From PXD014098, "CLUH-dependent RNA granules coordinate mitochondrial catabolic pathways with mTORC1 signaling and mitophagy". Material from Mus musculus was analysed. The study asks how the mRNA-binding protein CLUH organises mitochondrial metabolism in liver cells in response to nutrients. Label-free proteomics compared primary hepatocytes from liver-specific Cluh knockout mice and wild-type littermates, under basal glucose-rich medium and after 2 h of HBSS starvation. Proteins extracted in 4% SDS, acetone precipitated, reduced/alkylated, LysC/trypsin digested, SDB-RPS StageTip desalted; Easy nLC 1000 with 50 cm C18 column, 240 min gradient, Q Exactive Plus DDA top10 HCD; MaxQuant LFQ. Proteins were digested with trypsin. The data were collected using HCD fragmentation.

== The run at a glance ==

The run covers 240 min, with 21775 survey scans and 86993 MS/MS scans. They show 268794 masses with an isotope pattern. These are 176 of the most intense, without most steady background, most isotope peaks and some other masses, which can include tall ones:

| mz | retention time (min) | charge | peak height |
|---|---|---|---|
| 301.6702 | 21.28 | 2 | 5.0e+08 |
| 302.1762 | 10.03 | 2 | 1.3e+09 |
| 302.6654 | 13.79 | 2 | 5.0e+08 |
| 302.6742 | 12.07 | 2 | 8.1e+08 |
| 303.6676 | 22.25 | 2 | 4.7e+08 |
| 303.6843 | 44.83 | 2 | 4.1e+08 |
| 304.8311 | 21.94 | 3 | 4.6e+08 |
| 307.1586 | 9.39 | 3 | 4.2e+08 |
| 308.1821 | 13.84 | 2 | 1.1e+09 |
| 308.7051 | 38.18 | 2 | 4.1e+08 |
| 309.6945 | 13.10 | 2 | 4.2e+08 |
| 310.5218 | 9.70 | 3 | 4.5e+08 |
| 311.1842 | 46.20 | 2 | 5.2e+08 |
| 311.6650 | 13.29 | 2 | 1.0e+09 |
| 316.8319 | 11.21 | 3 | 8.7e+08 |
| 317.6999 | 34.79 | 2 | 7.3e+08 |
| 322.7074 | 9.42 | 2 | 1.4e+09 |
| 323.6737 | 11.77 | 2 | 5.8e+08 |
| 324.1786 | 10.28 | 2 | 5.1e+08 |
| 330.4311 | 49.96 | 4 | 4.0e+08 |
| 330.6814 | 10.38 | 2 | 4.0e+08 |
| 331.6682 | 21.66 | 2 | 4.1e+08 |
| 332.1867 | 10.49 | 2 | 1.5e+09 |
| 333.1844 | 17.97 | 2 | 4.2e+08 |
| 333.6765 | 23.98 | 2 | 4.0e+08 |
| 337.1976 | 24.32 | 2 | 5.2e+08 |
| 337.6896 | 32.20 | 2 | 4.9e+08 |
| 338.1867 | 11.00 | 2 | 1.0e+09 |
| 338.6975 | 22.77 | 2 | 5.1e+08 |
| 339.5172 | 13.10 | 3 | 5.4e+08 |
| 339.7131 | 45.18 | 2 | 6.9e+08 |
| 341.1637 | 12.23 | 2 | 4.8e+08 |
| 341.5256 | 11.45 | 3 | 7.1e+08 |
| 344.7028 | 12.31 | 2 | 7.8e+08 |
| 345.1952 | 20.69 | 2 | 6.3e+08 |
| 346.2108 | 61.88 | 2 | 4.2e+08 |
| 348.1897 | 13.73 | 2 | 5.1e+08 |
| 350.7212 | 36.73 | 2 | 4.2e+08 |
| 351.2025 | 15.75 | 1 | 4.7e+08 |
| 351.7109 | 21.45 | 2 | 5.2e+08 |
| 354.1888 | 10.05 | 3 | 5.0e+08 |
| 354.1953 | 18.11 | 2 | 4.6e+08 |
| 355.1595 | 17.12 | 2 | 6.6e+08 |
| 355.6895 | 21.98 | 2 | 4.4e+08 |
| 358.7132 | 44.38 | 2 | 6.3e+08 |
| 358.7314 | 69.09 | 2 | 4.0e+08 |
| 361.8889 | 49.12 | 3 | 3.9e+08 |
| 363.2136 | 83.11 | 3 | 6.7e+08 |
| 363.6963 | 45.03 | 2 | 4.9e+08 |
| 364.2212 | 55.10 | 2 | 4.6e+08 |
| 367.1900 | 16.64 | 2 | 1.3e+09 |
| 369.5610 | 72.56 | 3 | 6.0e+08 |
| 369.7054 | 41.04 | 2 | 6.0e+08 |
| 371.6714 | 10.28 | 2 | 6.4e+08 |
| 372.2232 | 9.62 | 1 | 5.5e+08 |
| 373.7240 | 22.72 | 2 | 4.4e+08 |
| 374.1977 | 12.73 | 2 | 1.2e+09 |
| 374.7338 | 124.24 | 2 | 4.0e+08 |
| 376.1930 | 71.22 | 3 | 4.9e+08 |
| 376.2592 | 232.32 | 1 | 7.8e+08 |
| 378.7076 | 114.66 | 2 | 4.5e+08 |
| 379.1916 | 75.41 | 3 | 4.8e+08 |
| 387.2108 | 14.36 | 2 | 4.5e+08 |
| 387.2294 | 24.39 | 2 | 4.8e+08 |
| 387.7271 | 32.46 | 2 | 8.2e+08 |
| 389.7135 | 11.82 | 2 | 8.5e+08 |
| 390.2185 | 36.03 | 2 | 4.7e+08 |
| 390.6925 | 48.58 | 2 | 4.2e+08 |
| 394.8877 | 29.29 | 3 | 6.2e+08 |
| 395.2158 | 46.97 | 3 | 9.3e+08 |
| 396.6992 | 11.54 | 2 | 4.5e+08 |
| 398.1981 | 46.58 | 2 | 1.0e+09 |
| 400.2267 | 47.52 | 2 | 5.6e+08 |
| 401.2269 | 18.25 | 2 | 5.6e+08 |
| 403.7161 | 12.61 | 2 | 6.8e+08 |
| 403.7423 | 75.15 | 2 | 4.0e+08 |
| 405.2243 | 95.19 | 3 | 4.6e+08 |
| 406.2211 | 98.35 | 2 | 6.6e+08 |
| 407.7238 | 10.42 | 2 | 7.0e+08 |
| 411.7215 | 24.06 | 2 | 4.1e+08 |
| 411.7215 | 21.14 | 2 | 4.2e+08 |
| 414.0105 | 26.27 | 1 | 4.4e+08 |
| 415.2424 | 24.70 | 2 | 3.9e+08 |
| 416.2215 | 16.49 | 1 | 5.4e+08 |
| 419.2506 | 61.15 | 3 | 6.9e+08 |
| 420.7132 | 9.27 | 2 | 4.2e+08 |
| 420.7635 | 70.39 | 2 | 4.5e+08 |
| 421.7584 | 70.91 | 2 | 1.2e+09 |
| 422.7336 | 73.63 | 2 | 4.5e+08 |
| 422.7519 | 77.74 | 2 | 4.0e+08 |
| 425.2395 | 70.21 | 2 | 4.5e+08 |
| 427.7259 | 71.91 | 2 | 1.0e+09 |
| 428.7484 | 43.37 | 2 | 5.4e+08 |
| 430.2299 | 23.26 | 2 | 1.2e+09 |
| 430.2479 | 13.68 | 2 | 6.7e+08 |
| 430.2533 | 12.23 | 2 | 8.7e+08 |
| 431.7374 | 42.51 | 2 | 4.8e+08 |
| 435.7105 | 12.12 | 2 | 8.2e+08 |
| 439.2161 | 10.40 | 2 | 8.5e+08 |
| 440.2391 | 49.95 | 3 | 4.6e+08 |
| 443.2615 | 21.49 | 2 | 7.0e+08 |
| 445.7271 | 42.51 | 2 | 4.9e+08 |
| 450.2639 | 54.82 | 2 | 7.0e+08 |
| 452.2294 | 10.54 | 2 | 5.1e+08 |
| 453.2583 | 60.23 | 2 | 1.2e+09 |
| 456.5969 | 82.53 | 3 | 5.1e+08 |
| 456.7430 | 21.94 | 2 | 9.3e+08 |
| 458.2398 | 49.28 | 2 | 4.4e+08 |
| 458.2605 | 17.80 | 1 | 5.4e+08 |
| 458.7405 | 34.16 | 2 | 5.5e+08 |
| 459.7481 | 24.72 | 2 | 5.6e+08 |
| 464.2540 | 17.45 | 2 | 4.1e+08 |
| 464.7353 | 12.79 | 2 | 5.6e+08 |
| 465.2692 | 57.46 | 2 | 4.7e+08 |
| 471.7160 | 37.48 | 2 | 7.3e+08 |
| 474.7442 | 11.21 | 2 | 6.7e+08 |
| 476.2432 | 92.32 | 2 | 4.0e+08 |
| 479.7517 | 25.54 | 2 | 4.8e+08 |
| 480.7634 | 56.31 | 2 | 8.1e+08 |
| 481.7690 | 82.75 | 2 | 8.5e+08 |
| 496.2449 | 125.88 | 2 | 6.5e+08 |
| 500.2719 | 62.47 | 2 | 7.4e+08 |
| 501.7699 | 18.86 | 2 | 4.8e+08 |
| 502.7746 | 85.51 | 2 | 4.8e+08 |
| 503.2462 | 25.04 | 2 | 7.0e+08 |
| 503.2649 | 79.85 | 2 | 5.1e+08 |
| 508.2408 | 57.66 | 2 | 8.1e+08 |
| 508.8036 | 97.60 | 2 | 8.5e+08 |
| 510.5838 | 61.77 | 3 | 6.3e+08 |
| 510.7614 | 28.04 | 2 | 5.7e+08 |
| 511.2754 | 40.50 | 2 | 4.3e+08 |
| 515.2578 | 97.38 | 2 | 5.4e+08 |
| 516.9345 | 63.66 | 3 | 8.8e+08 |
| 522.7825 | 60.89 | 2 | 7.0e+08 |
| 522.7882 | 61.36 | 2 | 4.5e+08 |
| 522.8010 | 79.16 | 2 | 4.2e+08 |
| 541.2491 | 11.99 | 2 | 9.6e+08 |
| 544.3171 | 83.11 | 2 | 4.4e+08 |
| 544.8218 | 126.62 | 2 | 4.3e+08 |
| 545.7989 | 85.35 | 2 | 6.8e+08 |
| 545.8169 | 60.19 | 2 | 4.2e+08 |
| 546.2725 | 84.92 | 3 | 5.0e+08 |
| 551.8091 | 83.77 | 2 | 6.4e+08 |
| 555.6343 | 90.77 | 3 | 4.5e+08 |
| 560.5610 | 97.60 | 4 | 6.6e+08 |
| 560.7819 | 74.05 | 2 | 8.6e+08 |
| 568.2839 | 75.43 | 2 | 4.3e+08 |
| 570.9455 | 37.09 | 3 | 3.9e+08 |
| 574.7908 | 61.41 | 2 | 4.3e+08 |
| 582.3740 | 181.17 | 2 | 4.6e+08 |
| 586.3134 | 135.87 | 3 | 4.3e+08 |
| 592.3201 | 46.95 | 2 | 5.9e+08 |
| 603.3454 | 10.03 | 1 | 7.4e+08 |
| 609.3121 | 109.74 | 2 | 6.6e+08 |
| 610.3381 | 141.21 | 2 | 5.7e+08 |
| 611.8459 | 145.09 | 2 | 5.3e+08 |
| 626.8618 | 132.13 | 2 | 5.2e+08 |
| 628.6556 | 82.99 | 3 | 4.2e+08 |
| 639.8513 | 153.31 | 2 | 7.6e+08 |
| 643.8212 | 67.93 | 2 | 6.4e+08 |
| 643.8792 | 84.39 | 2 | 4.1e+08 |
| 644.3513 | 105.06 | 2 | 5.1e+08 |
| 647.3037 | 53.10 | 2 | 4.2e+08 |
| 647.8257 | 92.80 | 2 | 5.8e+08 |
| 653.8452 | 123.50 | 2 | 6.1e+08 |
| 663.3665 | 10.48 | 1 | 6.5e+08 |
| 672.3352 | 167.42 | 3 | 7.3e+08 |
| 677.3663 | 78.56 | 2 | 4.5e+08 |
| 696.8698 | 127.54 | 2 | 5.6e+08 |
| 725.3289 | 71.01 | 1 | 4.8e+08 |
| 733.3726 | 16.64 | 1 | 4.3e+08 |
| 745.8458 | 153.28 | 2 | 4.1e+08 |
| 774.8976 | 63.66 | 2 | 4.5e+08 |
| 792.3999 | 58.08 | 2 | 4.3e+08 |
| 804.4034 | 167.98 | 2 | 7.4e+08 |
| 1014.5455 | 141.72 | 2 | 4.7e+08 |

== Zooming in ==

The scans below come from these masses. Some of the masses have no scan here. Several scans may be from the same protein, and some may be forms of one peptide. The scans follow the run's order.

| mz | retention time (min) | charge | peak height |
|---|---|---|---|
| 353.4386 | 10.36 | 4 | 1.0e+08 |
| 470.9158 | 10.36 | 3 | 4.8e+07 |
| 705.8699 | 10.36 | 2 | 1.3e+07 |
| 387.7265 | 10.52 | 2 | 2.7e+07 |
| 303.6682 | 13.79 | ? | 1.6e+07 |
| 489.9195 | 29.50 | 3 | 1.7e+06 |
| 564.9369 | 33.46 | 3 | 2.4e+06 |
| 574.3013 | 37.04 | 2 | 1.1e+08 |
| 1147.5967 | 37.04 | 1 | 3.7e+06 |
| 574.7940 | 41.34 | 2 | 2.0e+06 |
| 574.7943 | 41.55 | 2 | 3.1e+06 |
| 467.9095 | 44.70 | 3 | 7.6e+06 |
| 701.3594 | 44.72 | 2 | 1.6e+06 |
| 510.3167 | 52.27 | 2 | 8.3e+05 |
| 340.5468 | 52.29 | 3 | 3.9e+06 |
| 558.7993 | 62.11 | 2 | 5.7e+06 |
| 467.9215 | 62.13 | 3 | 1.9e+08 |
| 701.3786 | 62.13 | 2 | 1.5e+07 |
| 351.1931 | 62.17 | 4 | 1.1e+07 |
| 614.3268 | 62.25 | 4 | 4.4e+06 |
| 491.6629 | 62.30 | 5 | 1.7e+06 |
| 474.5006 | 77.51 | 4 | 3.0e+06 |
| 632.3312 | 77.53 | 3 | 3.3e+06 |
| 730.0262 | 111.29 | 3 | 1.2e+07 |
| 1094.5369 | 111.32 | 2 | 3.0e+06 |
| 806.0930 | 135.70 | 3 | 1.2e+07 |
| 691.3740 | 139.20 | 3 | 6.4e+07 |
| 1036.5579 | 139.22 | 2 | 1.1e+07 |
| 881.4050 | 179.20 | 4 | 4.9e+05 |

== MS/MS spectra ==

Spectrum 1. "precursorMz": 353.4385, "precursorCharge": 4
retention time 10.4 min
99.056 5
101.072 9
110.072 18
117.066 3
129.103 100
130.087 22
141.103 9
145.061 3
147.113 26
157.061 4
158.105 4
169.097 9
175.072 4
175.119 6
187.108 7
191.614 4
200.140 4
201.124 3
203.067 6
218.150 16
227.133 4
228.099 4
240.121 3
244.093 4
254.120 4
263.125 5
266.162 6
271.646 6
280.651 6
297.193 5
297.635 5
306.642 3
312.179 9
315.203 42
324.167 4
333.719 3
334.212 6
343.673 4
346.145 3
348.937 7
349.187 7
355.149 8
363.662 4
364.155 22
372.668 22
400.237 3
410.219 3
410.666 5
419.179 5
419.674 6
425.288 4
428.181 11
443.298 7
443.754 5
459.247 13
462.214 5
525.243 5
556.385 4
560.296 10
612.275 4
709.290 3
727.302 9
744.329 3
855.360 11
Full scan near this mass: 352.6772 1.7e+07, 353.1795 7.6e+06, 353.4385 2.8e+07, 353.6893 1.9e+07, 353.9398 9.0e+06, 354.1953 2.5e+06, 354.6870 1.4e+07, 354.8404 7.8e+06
Best match: HKGSDSDQLKPAK [confident]
Peaks accounted for:
mz,ion
101.07,imm Q
110.07,imm H
117.07,int GS-CO
129.10,y1-H2O+
130.09,y1-NH3+
141.10,int PA-CO
145.06,int GS
147.11,y1+
158.11,y3++
169.10,int PA
175.07,int SD-CO
200.14,y2-H2O+
201.12,y2-NH3+
203.07,int SD
218.15,y2+
244.09,int DQ
254.12,b5-H2O++
263.13,b5++
266.16,b2+
297.19,y3-H2O+
297.64,b6-H2O++
306.64,b6++
315.20,y3+
334.21,y6-NH3++
348.94,precursor-H2O++++
349.19,precursor-NH3++++
355.15,b7-H2O++
364.16,b7++
400.24,y7++
410.22,b4+
419.18,b8-H2O++
419.67,b8-NH3++
425.29,y4-H2O+
428.18,b8++
443.30,y4+
443.75,y8++
525.24,b5+
556.39,y5+
612.28,b6+
709.29,b7-H2O+
727.30,b7+
855.36,b8+

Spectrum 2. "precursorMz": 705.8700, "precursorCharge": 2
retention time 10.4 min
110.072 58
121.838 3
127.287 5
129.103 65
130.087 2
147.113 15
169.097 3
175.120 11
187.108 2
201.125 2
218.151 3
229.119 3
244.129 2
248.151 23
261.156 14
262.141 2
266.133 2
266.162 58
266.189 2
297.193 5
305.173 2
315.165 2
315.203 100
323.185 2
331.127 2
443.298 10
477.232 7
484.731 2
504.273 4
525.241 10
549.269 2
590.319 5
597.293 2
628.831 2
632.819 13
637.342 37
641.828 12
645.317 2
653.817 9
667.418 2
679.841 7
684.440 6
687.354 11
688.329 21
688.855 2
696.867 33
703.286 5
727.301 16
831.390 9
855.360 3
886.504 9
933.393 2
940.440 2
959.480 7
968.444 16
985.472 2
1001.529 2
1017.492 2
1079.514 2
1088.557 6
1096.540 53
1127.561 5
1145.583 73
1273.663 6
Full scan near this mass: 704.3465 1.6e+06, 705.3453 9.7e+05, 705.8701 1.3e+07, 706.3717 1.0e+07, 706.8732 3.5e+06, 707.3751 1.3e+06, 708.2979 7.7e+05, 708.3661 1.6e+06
The same neutral mass as scan 1, in a different charge state and at about the same time. Shared peaks include that scan's b2+, b5+, b7+, b8+, y1+, y2+, y3+ and y4+.
Best match: HKGSDSDQLKPAK [confident]
Peaks accounted for:
mz,ion
110.07,imm H
129.10,y1-H2O+
130.09,y1-NH3+
147.11,y1+
169.10,int PA
201.13,y2-NH3+
218.15,y2+
248.15,b2-H2O+
266.16,b2+
297.19,y3-H2O+
305.17,b3-H2O+
315.20,y3+
323.19,b3+
331.13,int SDQ
443.30,y4+
484.73,b9++
525.24,b5+
628.83,y12-NH3++
632.82,b12++
637.34,y12++
667.42,y6-NH3+
684.44,y6+
696.87,precursor-H2O++
727.30,b7+
855.36,b8+
886.50,y8+
968.44,b9+
1001.53,y9+
1079.51,b10-NH3+
1088.56,y10+
1096.54,b10+
1127.56,y11-H2O+
1145.58,y11+

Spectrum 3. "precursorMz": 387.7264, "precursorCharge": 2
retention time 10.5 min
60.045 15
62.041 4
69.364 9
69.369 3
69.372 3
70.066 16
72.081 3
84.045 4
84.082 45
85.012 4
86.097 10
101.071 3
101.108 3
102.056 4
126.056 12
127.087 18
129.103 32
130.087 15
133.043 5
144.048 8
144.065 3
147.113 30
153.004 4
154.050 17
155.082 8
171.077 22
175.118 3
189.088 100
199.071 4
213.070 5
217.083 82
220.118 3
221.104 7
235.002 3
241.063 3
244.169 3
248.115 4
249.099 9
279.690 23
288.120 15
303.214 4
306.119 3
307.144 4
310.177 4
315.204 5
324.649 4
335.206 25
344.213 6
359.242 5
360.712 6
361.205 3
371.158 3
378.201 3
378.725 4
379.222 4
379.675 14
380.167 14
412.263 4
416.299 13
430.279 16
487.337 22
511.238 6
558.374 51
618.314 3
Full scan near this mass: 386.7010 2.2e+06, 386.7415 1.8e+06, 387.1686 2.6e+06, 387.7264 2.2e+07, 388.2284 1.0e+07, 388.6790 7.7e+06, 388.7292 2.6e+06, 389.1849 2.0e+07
Best match: SEAALRK [confident]
Peaks accounted for:
mz,ion
60.05,a1+
84.05,imm E-H2O
84.08,imm K-NH3
86.10,imm L/I
101.11,imm K
102.06,imm E
129.10,y1-H2O+
130.09,y1-NH3+
147.11,y1+
189.09,a2+
199.07,b2-H2O+
217.08,b2+
244.17,y4++
279.69,y5++
288.12,b3+
303.21,y2+
335.21,y6-H2O++
344.21,y6++
378.73,precursor-H2O++
416.30,y3+
487.34,y4+
558.37,y5+

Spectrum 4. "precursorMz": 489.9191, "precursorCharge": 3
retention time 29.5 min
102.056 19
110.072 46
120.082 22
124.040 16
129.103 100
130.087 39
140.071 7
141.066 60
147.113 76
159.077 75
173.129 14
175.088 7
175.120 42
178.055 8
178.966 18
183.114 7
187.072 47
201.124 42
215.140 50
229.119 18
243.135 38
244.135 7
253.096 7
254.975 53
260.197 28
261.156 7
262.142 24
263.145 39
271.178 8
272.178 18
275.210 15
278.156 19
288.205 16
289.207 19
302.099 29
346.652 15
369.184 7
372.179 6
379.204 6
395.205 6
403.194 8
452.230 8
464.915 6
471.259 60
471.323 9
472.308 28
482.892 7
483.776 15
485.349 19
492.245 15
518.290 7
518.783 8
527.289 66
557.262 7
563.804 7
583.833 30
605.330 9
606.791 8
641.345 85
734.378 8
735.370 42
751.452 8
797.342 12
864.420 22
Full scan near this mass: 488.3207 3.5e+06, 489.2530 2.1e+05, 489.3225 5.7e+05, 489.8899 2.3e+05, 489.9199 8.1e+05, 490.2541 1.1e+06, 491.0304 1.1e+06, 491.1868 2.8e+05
Best match: GEDLSSQHEPLKK [confident]
Peaks accounted for:
mz,ion
102.06,imm E
110.07,imm H
129.10,y1-H2O+
130.09,y1-NH3+
147.11,y1+
159.08,a2+
187.07,b2+
275.21,y2+
302.10,b3+
483.78,y8++
485.35,y4+
518.29,y9-H2O++
518.78,y9-NH3++
527.29,y9++
583.83,y10++
641.35,y11++
734.38,precursor++
751.45,y6+

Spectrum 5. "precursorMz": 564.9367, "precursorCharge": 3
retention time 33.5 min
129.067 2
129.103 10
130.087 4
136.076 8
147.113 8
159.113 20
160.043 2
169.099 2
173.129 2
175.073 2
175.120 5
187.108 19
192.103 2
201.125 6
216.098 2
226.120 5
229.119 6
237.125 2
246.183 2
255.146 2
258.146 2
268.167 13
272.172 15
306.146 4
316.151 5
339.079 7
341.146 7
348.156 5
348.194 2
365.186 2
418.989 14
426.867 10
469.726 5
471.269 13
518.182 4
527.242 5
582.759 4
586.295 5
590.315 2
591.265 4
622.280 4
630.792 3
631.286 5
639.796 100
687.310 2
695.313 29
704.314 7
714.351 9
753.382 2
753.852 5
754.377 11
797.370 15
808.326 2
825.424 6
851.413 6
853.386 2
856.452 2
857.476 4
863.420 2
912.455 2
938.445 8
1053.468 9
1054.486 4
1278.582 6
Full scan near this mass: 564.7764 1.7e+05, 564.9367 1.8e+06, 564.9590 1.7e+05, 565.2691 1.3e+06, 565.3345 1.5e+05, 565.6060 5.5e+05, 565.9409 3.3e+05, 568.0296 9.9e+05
Best match: VSVEPQDSHQDAQPR [confident]
Peaks accounted for:
mz,ion
159.11,a2+
169.10,b2-H2O+
175.12,y1+
187.11,b2+
192.10,y3-NH3++
201.13,int VE-CO
226.12,int PQ
229.12,int VE
255.15,y2-NH3+
268.17,b3-H2O+
272.17,y2+
316.15,int SVE
341.15,int PQD
469.73,y8++
471.27,y4+
527.24,y9++
582.76,y10-NH3++
586.30,y5+
591.27,y10++
630.79,y11-H2O++
631.29,y11-NH3++
639.80,y11++
695.31,y12-H2O++
704.31,y12++
714.35,y6+
753.85,y13++
797.37,y14++
851.41,y7+
938.45,y8+
1053.47,y9+
1278.58,y11+

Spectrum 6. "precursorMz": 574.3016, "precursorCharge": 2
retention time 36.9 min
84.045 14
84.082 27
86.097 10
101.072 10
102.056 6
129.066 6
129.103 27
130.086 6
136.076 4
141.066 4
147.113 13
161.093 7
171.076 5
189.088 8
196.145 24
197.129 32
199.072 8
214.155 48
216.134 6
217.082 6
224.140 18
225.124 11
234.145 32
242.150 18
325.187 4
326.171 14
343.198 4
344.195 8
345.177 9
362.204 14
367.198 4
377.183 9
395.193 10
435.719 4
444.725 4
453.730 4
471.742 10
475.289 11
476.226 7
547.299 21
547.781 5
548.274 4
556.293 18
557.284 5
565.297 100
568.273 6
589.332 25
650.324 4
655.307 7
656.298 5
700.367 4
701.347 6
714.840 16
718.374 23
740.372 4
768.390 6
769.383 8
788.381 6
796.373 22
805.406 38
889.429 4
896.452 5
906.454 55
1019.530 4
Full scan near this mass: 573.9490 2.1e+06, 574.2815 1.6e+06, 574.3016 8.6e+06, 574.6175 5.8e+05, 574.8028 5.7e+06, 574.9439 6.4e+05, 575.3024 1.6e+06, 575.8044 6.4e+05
Best match: QLTSENLQSK [confident]
Peaks accounted for:
mz,ion
84.05,imm E-H2O
84.08,imm K-NH3
86.10,imm L/I
101.07,a1+
102.06,imm E
129.10,y1-H2O+
130.09,y1-NH3+
147.11,y1+
161.09,int TS-CO
171.08,int TS-H2O
189.09,int TS
199.07,int SE-H2O
214.16,a2+
216.13,y2-H2O+
217.08,int SE
224.14,b2-H2O+
225.12,b2-NH3+
234.15,y2+
242.15,b2+
325.19,b3-H2O+
326.17,b3-NH3+
343.20,b3+
344.20,y3-H2O+
345.18,y3-NH3+
362.20,y3+
444.73,y8-H2O++
453.73,y8++
475.29,y4+
565.30,precursor-H2O++
589.33,y5+
655.31,b6-H2O+
700.37,y6-H2O+
701.35,y6-NH3+
718.37,y6+
768.39,b7-H2O+
788.38,y7-NH3+
805.41,y7+
889.43,y8-NH3+
896.45,b8-H2O+
906.45,y8+
1019.53,y9+

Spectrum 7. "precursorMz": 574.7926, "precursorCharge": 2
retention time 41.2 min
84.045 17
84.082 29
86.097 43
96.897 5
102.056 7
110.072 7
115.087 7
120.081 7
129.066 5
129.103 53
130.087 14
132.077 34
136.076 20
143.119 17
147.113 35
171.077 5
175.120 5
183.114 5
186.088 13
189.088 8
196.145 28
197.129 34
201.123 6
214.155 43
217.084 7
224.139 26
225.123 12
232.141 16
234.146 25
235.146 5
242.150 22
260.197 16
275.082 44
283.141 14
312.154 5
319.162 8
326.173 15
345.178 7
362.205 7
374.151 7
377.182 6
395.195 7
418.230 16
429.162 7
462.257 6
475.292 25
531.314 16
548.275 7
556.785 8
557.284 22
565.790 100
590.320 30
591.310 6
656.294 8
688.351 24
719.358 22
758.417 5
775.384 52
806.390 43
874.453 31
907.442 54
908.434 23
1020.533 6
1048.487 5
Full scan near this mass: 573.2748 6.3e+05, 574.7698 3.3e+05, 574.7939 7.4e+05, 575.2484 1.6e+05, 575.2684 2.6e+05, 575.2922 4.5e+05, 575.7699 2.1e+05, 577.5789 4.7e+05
Relative to scan 6, this peptide measures about 0.98 Da heavier. Recurring here: scan 6's b2+, y1+, y2+, y3+ and y4+. Moved by the same mass: scan 6's y5+ to 590.32, y6+ to 719.36, y7+ to 806.39, y8+ to 907.44, y9+ to 1020.53.
Best match: QLTSEN[Deamidated]LQSK [confident]
Peaks accounted for:
mz,ion
84.05,imm E-H2O
84.08,imm K-NH3
86.10,imm L/I
102.06,imm E
129.10,y1-H2O+
130.09,y1-NH3+
147.11,y1+
171.08,int TS-H2O
189.09,int TS
214.16,a2+
217.08,int SE
224.14,b2-H2O+
225.12,b2-NH3+
234.15,y2+
242.15,b2+
326.17,b3-NH3+
345.18,y3-NH3+
362.21,y3+
475.29,y4+
565.79,precursor-H2O++
590.32,y5+
656.29,b6-H2O+
719.36,y6+
806.39,y7+
907.44,y8+
1020.53,y9+

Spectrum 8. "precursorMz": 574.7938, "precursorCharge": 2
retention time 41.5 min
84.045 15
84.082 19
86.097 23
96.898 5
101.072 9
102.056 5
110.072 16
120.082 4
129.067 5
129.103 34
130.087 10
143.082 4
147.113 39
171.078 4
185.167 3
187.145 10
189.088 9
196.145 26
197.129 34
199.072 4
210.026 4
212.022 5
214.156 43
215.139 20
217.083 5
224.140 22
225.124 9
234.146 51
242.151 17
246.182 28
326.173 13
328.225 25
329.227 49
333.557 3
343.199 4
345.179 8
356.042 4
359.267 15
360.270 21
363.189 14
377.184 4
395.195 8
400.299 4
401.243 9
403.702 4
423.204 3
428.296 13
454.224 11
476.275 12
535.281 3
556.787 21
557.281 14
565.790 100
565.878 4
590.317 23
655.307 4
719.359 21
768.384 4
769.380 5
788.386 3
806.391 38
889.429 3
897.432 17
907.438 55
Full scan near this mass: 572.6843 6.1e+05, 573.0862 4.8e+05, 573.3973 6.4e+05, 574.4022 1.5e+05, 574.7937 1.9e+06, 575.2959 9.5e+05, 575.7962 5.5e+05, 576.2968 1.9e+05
Same precursor as scan 7 and at about the same time. A modification may sit on another residue here, which would move the fragments between the two sites. Shared peaks include that scan's b2+, y1+, y2+, y5+, y6+, y7+ and y8+.
Best match: QLTSENLQ[Deamidated]SK [confident]
Peaks accounted for:
mz,ion
84.05,imm E-H2O
84.08,imm K-NH3
86.10,imm L/I
101.07,a1+
102.06,imm E
129.10,y1-H2O+
130.09,y1-NH3+
147.11,y1+
171.08,int TS-H2O
187.15,int LT-CO
189.09,int TS
197.13,int LT-H2O
199.07,int SE-H2O
214.16,a2+
215.14,int LT
217.08,int SE
224.14,b2-H2O+
225.12,b2-NH3+
234.15,y2+
242.15,b2+
326.17,b3-NH3+
343.20,b3+
345.18,y3-H2O+
363.19,y3+
403.70,y7++
454.22,y8++
476.28,y4+
565.79,precursor-H2O++
590.32,y5+
655.31,b6-H2O+
719.36,y6+
768.38,b7-H2O+
769.38,b7-NH3+
788.39,y7-H2O+
806.39,y7+
889.43,y8-H2O+
897.43,b8-H2O+
907.44,y8+

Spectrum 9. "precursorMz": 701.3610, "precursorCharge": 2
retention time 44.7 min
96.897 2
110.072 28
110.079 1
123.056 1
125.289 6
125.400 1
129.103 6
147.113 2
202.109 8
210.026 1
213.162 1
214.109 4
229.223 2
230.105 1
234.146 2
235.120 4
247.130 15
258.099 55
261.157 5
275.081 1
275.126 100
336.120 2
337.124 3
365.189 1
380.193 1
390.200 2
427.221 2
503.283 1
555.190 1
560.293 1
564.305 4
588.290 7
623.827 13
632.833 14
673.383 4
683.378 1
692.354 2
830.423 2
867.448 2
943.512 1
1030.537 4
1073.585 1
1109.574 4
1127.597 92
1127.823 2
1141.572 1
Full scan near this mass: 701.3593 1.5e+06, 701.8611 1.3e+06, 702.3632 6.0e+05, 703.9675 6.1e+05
Best match: HHPSIQ[Deamidated]PTLEGGK [confident]
Peaks accounted for:
mz,ion
110.07,imm H
129.10,y1-H2O+
147.11,y1+
235.12,int HP
247.13,a2+
261.16,y3+
275.13,b2+
390.20,y4+
427.22,int PSIQ[Deamidated]
503.28,y5+
564.31,y11++
623.83,y12-H2O++
632.83,y12++
683.38,y7-H2O+
692.35,precursor-H2O++
830.42,y8+
943.51,y9+
1030.54,y10+
1127.60,y11+
1141.57,b10+

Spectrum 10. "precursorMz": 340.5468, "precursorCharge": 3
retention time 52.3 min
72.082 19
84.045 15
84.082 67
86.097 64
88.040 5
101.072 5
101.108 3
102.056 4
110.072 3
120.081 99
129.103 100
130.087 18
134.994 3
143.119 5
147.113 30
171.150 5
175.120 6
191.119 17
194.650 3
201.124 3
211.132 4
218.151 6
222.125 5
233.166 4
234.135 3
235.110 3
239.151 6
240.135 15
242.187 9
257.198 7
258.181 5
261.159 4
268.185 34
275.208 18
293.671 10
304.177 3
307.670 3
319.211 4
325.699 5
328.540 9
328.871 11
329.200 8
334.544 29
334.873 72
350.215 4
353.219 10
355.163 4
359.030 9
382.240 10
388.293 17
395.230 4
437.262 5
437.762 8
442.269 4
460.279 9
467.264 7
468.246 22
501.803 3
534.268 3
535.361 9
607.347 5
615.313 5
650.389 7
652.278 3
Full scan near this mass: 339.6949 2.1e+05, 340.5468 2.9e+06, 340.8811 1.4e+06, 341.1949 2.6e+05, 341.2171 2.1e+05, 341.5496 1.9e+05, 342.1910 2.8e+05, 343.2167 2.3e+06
Best match: QKLDFLKK [confident]
Peaks accounted for:
mz,ion
84.05,imm Q-NH3
84.08,imm K-NH3
86.10,imm L/I
88.04,imm D
101.07,a1+
101.11,imm K
120.08,imm F
129.10,y1-H2O+
130.09,y1-NH3+
147.11,y1+
194.65,y3++
233.17,int FL-CO
234.14,b4-H2O++
239.15,b2-H2O+
240.14,b2-NH3+
242.19,int KL
257.20,y2-H2O+
258.18,y2-NH3+
261.16,int FL
268.19,y4++
275.21,y2+
307.67,b5-H2O++
325.70,y5++
334.54,precursor-H2O+++
334.87,precursor-NH3+++
353.22,b3-NH3+
382.24,y6++
388.29,y3+
437.26,b7++
467.26,b4-H2O+
468.25,b4-NH3+
535.36,y4+
615.31,b5-NH3+
650.39,y5+

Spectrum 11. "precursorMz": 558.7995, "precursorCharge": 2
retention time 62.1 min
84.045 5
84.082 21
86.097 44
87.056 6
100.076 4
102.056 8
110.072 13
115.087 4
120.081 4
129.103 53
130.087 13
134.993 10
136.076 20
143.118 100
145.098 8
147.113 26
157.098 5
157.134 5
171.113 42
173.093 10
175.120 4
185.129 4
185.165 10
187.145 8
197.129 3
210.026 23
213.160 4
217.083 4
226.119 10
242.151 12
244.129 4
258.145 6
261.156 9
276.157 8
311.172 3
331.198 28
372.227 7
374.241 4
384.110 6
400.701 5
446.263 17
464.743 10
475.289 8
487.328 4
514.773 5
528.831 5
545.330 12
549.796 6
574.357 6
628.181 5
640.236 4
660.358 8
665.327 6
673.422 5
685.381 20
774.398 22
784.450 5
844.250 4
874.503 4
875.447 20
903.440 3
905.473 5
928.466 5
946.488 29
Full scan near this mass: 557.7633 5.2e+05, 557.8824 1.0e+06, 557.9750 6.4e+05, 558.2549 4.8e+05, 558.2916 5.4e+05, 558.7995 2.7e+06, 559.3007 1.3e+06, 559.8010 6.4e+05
Best match: GIATNDVGIQ[Deamidated]K [confident]
Peaks accounted for:
mz,ion
84.08,imm K-NH3
86.10,imm L/I
87.06,imm N
129.10,y1-H2O+
130.09,y1-NH3+
143.12,a2+
145.10,int AT-CO
147.11,y1+
157.10,int VG
157.13,int IA-CO
171.11,b2+
173.09,int AT
185.13,int IA
242.15,b3+
258.15,y2-H2O+
276.16,y2+
446.26,y4+
464.74,y9-H2O++
545.33,y5+
549.80,precursor-H2O++
660.36,y6+
774.40,y7+
875.45,y8+
928.47,y9-H2O+
946.49,y9+

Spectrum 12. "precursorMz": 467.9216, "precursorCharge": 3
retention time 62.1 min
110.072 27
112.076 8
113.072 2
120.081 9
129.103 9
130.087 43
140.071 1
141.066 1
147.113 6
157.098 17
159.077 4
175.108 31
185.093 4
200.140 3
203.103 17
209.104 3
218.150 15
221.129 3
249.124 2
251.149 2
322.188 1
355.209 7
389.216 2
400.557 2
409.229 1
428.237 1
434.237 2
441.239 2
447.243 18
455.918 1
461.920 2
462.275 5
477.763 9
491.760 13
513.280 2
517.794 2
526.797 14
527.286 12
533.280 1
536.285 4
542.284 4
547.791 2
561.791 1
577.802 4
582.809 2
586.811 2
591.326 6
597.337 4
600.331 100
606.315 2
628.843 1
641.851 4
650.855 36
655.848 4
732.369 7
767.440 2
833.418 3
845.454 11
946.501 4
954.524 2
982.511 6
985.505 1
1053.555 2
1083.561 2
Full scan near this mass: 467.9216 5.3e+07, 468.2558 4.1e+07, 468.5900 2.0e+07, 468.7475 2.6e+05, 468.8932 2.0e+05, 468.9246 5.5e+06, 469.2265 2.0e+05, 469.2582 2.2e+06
Best match: TTFERGLELHAK [confident]
Peaks accounted for:
mz,ion
110.07,imm H
120.08,imm F
129.10,y1-H2O+
130.09,y1-NH3+
147.11,y1+
175.11,a2+
185.09,b2-H2O+
200.14,y2-H2O+
203.10,b2+
209.10,int HA
218.15,y2+
221.13,int TF-CO
249.12,int TF
251.15,int LH
322.19,int LHA
355.21,y3+
400.56,y10+++
434.24,y11+++
461.92,precursor-H2O+++
462.28,y8++
517.79,y9-H2O++
526.80,y9++
591.33,y10-H2O++
597.34,y5+
600.33,y10++
641.85,y11-H2O++
650.86,y11++
767.44,y7+

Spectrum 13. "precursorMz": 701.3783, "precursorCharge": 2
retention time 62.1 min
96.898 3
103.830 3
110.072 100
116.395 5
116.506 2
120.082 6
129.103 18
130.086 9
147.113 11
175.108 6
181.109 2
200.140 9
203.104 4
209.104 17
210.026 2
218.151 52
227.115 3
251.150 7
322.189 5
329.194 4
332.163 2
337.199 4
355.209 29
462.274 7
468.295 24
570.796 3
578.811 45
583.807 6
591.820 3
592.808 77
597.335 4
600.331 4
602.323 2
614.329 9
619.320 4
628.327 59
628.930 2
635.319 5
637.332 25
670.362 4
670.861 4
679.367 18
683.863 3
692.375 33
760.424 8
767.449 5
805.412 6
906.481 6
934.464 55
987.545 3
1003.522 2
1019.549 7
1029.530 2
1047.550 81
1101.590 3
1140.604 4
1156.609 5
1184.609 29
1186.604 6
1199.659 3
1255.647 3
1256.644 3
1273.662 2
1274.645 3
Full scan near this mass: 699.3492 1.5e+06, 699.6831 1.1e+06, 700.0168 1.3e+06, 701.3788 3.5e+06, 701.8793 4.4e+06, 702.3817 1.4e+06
Same neutral mass as scan 12, at another charge and at about the same time. Recurring here: scan 12's b2+, y1+, y2+, y3+, y5+, y7+, y8++ and y10++.
Best match: TTFERGLELHAK [confident]
Peaks accounted for:
mz,ion
110.07,imm H
120.08,imm F
129.10,y1-H2O+
130.09,y1-NH3+
147.11,y1+
175.11,a2+
181.11,int HA-CO
200.14,y2-H2O+
203.10,b2+
209.10,int HA
218.15,y2+
251.15,int LH
322.19,int LHA
332.16,b3-H2O+
337.20,y3-H2O+
355.21,y3+
462.27,y8++
468.30,y4+
583.81,b10-H2O++
591.82,y10-NH3++
592.81,b10++
597.34,y5+
600.33,y10++
619.32,b11-H2O++
628.33,b11++
635.32,b5+
692.38,precursor-H2O++
767.45,y7+
934.46,b8+
1019.55,a9+
1029.53,b9-H2O+
1047.55,b9+
1156.61,a10+
1184.61,b10+
1199.66,y10+
1255.65,b11+
1256.64,b11+ M+1

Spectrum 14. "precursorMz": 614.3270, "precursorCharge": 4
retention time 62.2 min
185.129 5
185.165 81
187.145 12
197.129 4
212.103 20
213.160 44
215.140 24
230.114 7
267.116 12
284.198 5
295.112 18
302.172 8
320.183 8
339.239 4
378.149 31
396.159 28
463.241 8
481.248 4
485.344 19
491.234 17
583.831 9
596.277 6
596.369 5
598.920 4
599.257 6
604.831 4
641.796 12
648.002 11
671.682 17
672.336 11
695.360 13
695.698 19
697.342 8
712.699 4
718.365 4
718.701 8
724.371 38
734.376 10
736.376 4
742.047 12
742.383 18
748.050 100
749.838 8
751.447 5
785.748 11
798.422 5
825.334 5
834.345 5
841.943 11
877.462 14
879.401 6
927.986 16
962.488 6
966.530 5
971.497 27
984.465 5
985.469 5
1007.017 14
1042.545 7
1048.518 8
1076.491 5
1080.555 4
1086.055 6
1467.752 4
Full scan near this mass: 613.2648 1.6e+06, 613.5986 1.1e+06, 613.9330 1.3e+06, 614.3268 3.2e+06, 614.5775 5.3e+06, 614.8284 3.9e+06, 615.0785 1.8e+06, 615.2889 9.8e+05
Against scan 4, this peptide measures about 986.54 Da heavier. Recurring here: that scan's y4+, y6+ and y10++.
Best match: VLASAASTASKGEDLSSQHEPLKK [confident]
Peaks accounted for:
mz,ion
185.13,int LA
185.17,a2+
212.10,int ASA-H2O
213.16,b2+
230.11,int ASA
284.20,b3+
339.24,int PLK
485.34,y4+
583.83,y10++
596.37,y5-H2O+
648.00,y18+++
671.68,y19+++
695.36,y20+++
695.70,y20+++ M+1
724.37,y21+++
734.38,y13++
736.38,b16-NH3++
748.05,y22+++
751.45,y6+
785.75,y23+++
798.42,y14++
841.94,y15++
877.46,y16++
927.99,y17++
962.49,y18-H2O++
966.53,y8+
971.50,y18++
985.47,b20++
1007.02,y19++
1042.55,y20++
1086.06,y21++
1467.75,y13+

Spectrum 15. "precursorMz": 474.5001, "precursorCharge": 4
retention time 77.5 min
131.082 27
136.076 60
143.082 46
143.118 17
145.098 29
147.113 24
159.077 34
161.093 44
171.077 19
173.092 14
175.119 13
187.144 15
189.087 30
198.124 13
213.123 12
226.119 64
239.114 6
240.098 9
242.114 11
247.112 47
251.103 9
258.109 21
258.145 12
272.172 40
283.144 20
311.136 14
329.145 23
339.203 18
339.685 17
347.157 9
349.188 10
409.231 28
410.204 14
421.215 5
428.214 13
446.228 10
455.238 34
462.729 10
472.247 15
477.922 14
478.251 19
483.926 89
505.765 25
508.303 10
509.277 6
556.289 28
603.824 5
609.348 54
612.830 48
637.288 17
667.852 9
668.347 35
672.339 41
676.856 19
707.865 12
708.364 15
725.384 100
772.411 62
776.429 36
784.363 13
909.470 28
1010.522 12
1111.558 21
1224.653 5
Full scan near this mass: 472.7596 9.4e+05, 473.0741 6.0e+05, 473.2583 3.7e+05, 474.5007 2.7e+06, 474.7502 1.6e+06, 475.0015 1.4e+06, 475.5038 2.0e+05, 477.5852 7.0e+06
Best match: STSAVPQITTHYTVHPR [confident]
Peaks accounted for:
mz,ion
131.08,int SA-CO
136.08,imm Y
159.08,int SA
161.09,a2+
171.08,b2-H2O+
175.12,y1+
189.09,b2+
198.12,int PQ-CO
226.12,int PQ
239.11,int TH
258.11,b3-H2O+
258.15,y6+++
272.17,y2+
329.15,b4-H2O+
339.20,int PQI
347.16,b4+
409.23,y3+
428.21,b5-H2O+
446.23,b5+
455.24,y7++
483.93,y12+++
505.77,y8++
508.30,y4+
556.29,y9++
603.82,y10-H2O++
609.35,y5+
612.83,y10++
667.85,y11-H2O++
668.35,y11-NH3++
676.86,y11++
725.38,y12++
772.41,y6+
909.47,y7+
1010.52,y8+
1111.56,y9+
1224.65,y10+

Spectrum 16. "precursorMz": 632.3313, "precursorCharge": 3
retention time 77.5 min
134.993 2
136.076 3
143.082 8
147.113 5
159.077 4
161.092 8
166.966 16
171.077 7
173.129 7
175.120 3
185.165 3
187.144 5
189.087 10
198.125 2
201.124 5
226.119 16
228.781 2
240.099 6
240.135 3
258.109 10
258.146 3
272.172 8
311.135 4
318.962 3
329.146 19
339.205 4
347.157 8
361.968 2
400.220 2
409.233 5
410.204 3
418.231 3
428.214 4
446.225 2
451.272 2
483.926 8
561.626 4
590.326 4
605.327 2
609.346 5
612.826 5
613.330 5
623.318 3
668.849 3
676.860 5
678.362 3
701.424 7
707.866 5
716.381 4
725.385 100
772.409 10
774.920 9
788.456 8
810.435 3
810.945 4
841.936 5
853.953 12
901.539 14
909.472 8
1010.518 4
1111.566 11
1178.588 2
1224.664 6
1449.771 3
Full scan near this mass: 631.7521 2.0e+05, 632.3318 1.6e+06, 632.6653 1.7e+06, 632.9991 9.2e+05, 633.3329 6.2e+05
Same neutral mass as scan 15, at another charge and at about the same time. The peaks in common include that scan's y5+, y6+, y7+, y8+, y9+, y10++, y11++ and y12++.
Best match: STSAVPQITTHYTVHPR [confident]
Peaks accounted for:
mz,ion
136.08,imm Y
159.08,int SA
161.09,a2+
171.08,b2-H2O+
173.13,int TV-CO
175.12,y1+
189.09,b2+
198.13,int PQ-CO
201.12,int TV
226.12,int PQ
240.14,int SAV-H2O
258.11,b3-H2O+
258.15,int SAV
272.17,y2+
329.15,b4-H2O+
339.21,int PQI
347.16,b4+
409.23,y3+
418.23,a5+
428.21,b5-H2O+
446.23,b5+
609.35,y5+
612.83,y10++
613.33,y10++ M+1
676.86,y11++
678.36,int PQITTH
716.38,y12-H2O++
725.39,y12++
772.41,y6+
774.92,y13++
810.44,y14++
853.95,y15++
909.47,y7+
1010.52,y8+
1111.57,y9+
1449.77,y12+

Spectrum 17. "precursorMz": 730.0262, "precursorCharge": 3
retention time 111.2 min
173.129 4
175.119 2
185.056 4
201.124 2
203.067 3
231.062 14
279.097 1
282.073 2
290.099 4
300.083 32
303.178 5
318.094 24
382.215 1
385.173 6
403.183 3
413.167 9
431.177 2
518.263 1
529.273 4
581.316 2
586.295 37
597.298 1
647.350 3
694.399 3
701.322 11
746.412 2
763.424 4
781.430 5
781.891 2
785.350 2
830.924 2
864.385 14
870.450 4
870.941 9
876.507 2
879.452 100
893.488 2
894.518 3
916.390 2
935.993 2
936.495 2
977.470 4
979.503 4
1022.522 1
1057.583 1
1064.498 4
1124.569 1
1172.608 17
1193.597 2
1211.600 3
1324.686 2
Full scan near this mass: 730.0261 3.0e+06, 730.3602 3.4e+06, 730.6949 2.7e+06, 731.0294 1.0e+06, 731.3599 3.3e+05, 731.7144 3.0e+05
Best match: DDSIPVNRNLSIYDGPEQR [confident]
Peaks accounted for:
mz,ion
173.13,int SI-CO
175.12,y1+
201.12,int SI
203.07,a2+
231.06,b2+
279.10,int YD
290.10,a3+
300.08,b3-H2O+
303.18,y2+
318.09,b3+
403.18,a4+
413.17,b4-H2O+
431.18,b4+
529.27,y4+
581.32,int PVNRN
586.30,y5+
597.30,b11-H2O++
694.40,int PVNRNL
701.32,y6+
830.92,y14++
864.39,y7+
870.45,y15-H2O++
870.94,y15-NH3++
879.45,y15++
935.99,y16++
936.50,y16++ M+1
977.47,y8+
979.50,y17++
1064.50,y9+
1124.57,b10+
1193.60,b11-H2O+
1211.60,b11+
1324.69,b12+

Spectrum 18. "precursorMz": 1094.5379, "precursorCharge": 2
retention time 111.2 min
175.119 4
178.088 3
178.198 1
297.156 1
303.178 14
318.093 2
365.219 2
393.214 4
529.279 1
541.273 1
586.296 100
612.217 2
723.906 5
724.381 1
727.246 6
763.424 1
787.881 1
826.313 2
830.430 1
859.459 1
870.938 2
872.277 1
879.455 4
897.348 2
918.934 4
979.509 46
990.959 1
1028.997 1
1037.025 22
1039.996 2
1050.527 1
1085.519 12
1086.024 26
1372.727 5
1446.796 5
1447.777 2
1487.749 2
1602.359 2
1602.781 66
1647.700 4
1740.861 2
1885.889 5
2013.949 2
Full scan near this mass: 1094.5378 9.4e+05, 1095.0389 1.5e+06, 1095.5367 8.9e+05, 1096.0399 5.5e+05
The same neutral mass as scan 17, in a different charge state and at about the same time. Shared peaks include that scan's b3+, y1+, y2+, y4+, y5+, y15++ and y17++.
Best match: DDSIPVNRNLSIYDGPEQR [confident]
Peaks accounted for:
mz,ion
175.12,y1+
303.18,y2+
318.09,b3+
529.28,y4+
586.30,y5+
870.94,y15-NH3++
879.46,y15++
979.51,y17++
1037.03,y18++
1085.52,precursor-H2O++
1086.02,precursor-NH3++
1487.75,b13+
1602.78,b14+
1740.86,y15-NH3+
1885.89,b17+
2013.95,b18+

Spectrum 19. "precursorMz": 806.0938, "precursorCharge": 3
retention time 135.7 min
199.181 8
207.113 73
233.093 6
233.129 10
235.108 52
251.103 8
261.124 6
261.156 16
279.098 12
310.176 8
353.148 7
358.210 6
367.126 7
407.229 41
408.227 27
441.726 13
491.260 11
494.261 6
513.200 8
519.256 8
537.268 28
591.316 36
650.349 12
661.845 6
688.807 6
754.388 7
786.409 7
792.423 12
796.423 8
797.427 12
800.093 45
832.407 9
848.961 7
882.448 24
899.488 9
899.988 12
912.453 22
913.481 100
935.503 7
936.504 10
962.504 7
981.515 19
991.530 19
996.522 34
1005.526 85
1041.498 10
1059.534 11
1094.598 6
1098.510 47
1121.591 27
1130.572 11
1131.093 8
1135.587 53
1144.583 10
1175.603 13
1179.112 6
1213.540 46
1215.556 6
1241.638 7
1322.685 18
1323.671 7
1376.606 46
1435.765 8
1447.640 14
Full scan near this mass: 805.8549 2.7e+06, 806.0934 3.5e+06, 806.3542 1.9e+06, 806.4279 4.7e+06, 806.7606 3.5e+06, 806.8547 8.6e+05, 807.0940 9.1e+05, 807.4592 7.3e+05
Best match: RPSENLGQVLFGERIEPSPYK [confident]
Peaks accounted for:
mz,ion
233.13,int PY-CO
261.12,int PY
310.18,y2+
407.23,y3+
441.73,b8++
491.26,b9++
494.26,y4+
591.32,y5+
661.85,y11++
754.39,b7+
792.42,b14++
800.09,precursor-H2O+++
848.96,b15++
882.45,b8+
913.48,b16++
981.52,b9+
996.52,b18-H2O++
1005.53,b18++
1094.60,b10+
1121.59,y20-H2O++
1130.57,y20++
1135.59,b20++
1175.60,y10+
1322.69,y11+
1435.77,y12+
Probably co-isolated: YAYDGEDFIEFNK, charge 2, m/z 805.86; its peaks: b2+ 235.11, y2+ 261.16, y3+ 408.23, b4+ 513.20, y4+ 537.27, y5+ 650.35, y7+ 912.45, y8+ 1041.50, y9+ 1098.51, y10+ 1213.54, y11+ 1376.61, y12+ 1447.64

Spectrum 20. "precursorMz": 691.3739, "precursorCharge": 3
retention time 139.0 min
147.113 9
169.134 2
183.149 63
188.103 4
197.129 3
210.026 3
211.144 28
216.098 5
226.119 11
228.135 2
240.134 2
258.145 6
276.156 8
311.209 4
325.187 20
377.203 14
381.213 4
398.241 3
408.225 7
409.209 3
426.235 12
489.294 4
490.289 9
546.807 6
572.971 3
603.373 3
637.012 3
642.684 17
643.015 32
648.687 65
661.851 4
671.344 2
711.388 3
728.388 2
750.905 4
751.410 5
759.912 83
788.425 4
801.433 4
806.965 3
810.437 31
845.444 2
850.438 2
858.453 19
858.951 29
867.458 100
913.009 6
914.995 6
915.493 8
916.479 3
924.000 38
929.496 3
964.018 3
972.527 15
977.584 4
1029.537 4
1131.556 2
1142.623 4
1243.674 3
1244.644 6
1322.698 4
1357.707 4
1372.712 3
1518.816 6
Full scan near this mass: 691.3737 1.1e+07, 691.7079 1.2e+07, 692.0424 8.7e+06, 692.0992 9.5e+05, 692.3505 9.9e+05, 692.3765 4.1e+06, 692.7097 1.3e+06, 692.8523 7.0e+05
Best match: GAPLNTPVTEDRFAILTEK [confident]
Peaks accounted for:
mz,ion
147.11,y1+
169.13,int PV-CO
183.15,int PL-CO
188.10,int NT-CO
197.13,int PV
211.14,int PL
216.10,int NT
226.12,b3+
228.14,int LN
258.15,y2-H2O+
276.16,y2+
325.19,int PLN
377.20,y3+
426.24,int PLNT
489.29,y8++
490.29,y4+
546.81,y9++
603.37,y5+
648.69,y17+++
661.85,y11++
711.39,y12++
750.91,y13-H2O++
751.41,y13-H2O++ M+1
759.91,y13++
801.43,y14-H2O++
810.44,y14++
858.45,y15-H2O++
858.95,y15-NH3++
867.46,y15++
915.00,y16-H2O++
915.49,y16-NH3++
924.00,y16++
964.02,y17-NH3++
972.53,y17++
977.58,y8+
1322.70,y11+
1518.82,y13+

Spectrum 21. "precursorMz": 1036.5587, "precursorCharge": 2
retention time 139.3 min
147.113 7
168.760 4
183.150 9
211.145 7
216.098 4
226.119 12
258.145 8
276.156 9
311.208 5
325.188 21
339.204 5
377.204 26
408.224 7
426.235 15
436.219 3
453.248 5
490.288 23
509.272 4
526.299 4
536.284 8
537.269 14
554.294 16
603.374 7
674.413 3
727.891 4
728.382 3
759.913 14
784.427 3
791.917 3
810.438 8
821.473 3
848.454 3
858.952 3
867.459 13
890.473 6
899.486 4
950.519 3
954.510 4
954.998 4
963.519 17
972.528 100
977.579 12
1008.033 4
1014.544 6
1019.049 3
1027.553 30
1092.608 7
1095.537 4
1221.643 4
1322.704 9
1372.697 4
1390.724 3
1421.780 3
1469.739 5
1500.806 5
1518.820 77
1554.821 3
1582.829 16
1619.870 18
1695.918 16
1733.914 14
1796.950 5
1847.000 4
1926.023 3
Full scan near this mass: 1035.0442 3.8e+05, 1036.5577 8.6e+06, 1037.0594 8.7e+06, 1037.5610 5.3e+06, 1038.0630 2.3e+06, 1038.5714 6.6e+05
The same neutral mass as scan 20, in a different charge state and at about the same time. Recurring here: scan 20's y5+, y8+, y11+, y13+, y13++, y14++, y15++ and y17++.
Best match: GAPLNTPVTEDRFAILTEK [confident]
Peaks accounted for:
mz,ion
147.11,y1+
183.15,int PL-CO
211.15,int PL
216.10,int NT
226.12,b3+
258.15,y2-H2O+
276.16,y2+
311.21,a4+
325.19,int PLN
339.20,b4+
377.20,y3+
426.24,int PLNT
436.22,b5-NH3+
453.25,b5+
490.29,y4+
526.30,a6+
536.28,b6-H2O+
537.27,b6-NH3+
554.29,b6+
603.37,y5+
674.41,y6+
759.91,y13++
791.92,b15++
810.44,y14++
821.47,y7+
848.45,b16++
858.95,y15-NH3++
867.46,y15++
890.47,b17-NH3++
955.00,b18-NH3++
972.53,y17++
977.58,y8+
1027.55,precursor-H2O++
1092.61,y9+
1095.54,b11+
1221.64,y10+
1322.70,y11+
1421.78,y12+
1469.74,b14+
1500.81,y13-H2O+
1518.82,y13+
1582.83,b15+
1619.87,y14+
1695.92,b16+
1733.91,y15+
1796.95,b17+
1847.00,y16+

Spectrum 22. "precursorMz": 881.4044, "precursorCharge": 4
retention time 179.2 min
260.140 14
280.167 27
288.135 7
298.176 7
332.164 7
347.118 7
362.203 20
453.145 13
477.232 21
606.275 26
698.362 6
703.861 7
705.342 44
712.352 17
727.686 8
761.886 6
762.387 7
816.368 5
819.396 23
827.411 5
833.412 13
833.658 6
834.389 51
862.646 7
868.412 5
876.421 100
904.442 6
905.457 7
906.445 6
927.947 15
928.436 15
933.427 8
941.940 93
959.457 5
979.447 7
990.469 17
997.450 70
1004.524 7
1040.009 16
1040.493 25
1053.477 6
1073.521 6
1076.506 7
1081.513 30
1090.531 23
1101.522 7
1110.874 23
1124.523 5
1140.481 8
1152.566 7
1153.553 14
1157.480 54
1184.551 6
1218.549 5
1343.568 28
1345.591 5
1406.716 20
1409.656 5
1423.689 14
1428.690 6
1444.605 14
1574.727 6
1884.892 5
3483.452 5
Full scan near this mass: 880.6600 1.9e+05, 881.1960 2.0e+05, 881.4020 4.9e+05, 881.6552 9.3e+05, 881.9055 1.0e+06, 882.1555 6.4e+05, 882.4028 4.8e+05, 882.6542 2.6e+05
Best match: SMLLNYQHHWIVDNMPVTWC[Carbamidomethyl]YEVEDSQK [confident]
Peaks accounted for:
mz,ion
260.14,int TW-CO
280.17,int PVT-H2O
288.14,int TW
298.18,int PVT
332.16,b3+
347.12,int WC[Carbamidomethyl]
362.20,y3+
453.15,int C[Carbamidomethyl]YE
477.23,y4+
606.28,y5+
705.34,y6+
712.35,b11++
761.89,b12++
762.39,b12++ M+1
816.37,y7-H2O+
819.40,b13++
834.39,y7+
876.42,b14++
933.43,b15-NH3++
941.94,b15++
979.45,y8-H2O+
990.47,b16++
997.45,y8+
1040.01,b17++
1081.51,b18-H2O++
1090.53,b18++
1124.52,b9+
1157.48,y9+
1343.57,y10+
1423.69,b11+
1444.61,y11+

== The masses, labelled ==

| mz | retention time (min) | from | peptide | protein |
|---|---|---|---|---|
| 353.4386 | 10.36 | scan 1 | HKGSDSDQLKPAK | Etfdh |
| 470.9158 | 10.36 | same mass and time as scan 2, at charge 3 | HKGSDSDQLKPAK | Etfdh |
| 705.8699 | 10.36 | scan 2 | HKGSDSDQLKPAK | Etfdh |
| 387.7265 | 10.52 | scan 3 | SEAALRK | Micos13 |
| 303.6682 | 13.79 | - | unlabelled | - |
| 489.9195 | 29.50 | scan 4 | GEDLSSQHEPLKK | Slco2b1 |
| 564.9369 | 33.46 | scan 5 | VSVEPQDSHQDAQPR | Slco2b1 |
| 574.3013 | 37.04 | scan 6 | QLTSENLQSK | Etfdh |
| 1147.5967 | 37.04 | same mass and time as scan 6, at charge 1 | QLTSENLQSK | Etfdh |
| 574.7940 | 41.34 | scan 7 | QLTSEN[Deamidated]LQSK | Etfdh |
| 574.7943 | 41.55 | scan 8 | QLTSENLQ[Deamidated]SK | Etfdh |
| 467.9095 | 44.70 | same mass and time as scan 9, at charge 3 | HHPSIQ[Deamidated]PTLEGGK | Etfdh |
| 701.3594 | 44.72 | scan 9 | HHPSIQ[Deamidated]PTLEGGK | Etfdh |
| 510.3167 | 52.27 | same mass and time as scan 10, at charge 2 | QKLDFLKK | Tm9sf2 |
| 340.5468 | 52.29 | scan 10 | QKLDFLKK | Tm9sf2 |
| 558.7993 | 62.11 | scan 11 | GIATNDVGIQ[Deamidated]K | Etfdh |
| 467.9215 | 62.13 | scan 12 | TTFERGLELHAK | Etfdh |
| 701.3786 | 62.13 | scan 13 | TTFERGLELHAK | Etfdh |
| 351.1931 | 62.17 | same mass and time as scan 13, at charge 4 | TTFERGLELHAK | Etfdh |
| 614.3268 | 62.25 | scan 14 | VLASAASTASKGEDLSSQHEPLKK | Slco2b1 |
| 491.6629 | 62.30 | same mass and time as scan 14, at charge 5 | VLASAASTASKGEDLSSQHEPLKK | Slco2b1 |
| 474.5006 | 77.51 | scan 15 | STSAVPQITTHYTVHPR | Etfdh |
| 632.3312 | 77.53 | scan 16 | STSAVPQITTHYTVHPR | Etfdh |
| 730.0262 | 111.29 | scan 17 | DDSIPVNRNLSIYDGPEQR | Etfdh |
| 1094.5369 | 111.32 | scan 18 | DDSIPVNRNLSIYDGPEQR | Etfdh |
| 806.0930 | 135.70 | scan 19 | RPSENLGQVLFGERIEPSPYK | Tm9sf2 |
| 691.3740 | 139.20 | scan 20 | GAPLNTPVTEDRFAILTEK | Etfdh |
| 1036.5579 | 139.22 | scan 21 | GAPLNTPVTEDRFAILTEK | Etfdh |
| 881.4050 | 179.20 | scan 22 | SMLLNYQHHWIVDNMPVTWC[Carbamidomethyl]YEVEDSQK | Tm9sf2 |

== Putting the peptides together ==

- Scans 1, 2, 6, 7, 8, 9, 11, 12, 13, 15, 16, 17, 18, 20 and 21: 8 peptides of Electron transfer flavoprotein-ubiquinone oxidoreductase, mitochondrial (Etfdh, Q921G7). These scans cover residues 34-50, 134-152, 212-222, 228-239, 344-356, 416-425, 487-499 and 540-558 of its 616 residues.
- Scans 4, 5 and 14: 3 peptides of Solute carrier organic anion transporter family member 2B1 (Slco2b1, Q8BXB6). These scans cover residues 20-34 and 306-329 of its 683 residues.
- Scans 10, 19 and 22: 3 peptides of Transmembrane 9 superfamily member 2 (Tm9sf2, P58021). These scans cover residues 90-110 and 136-171 of its 662 residues.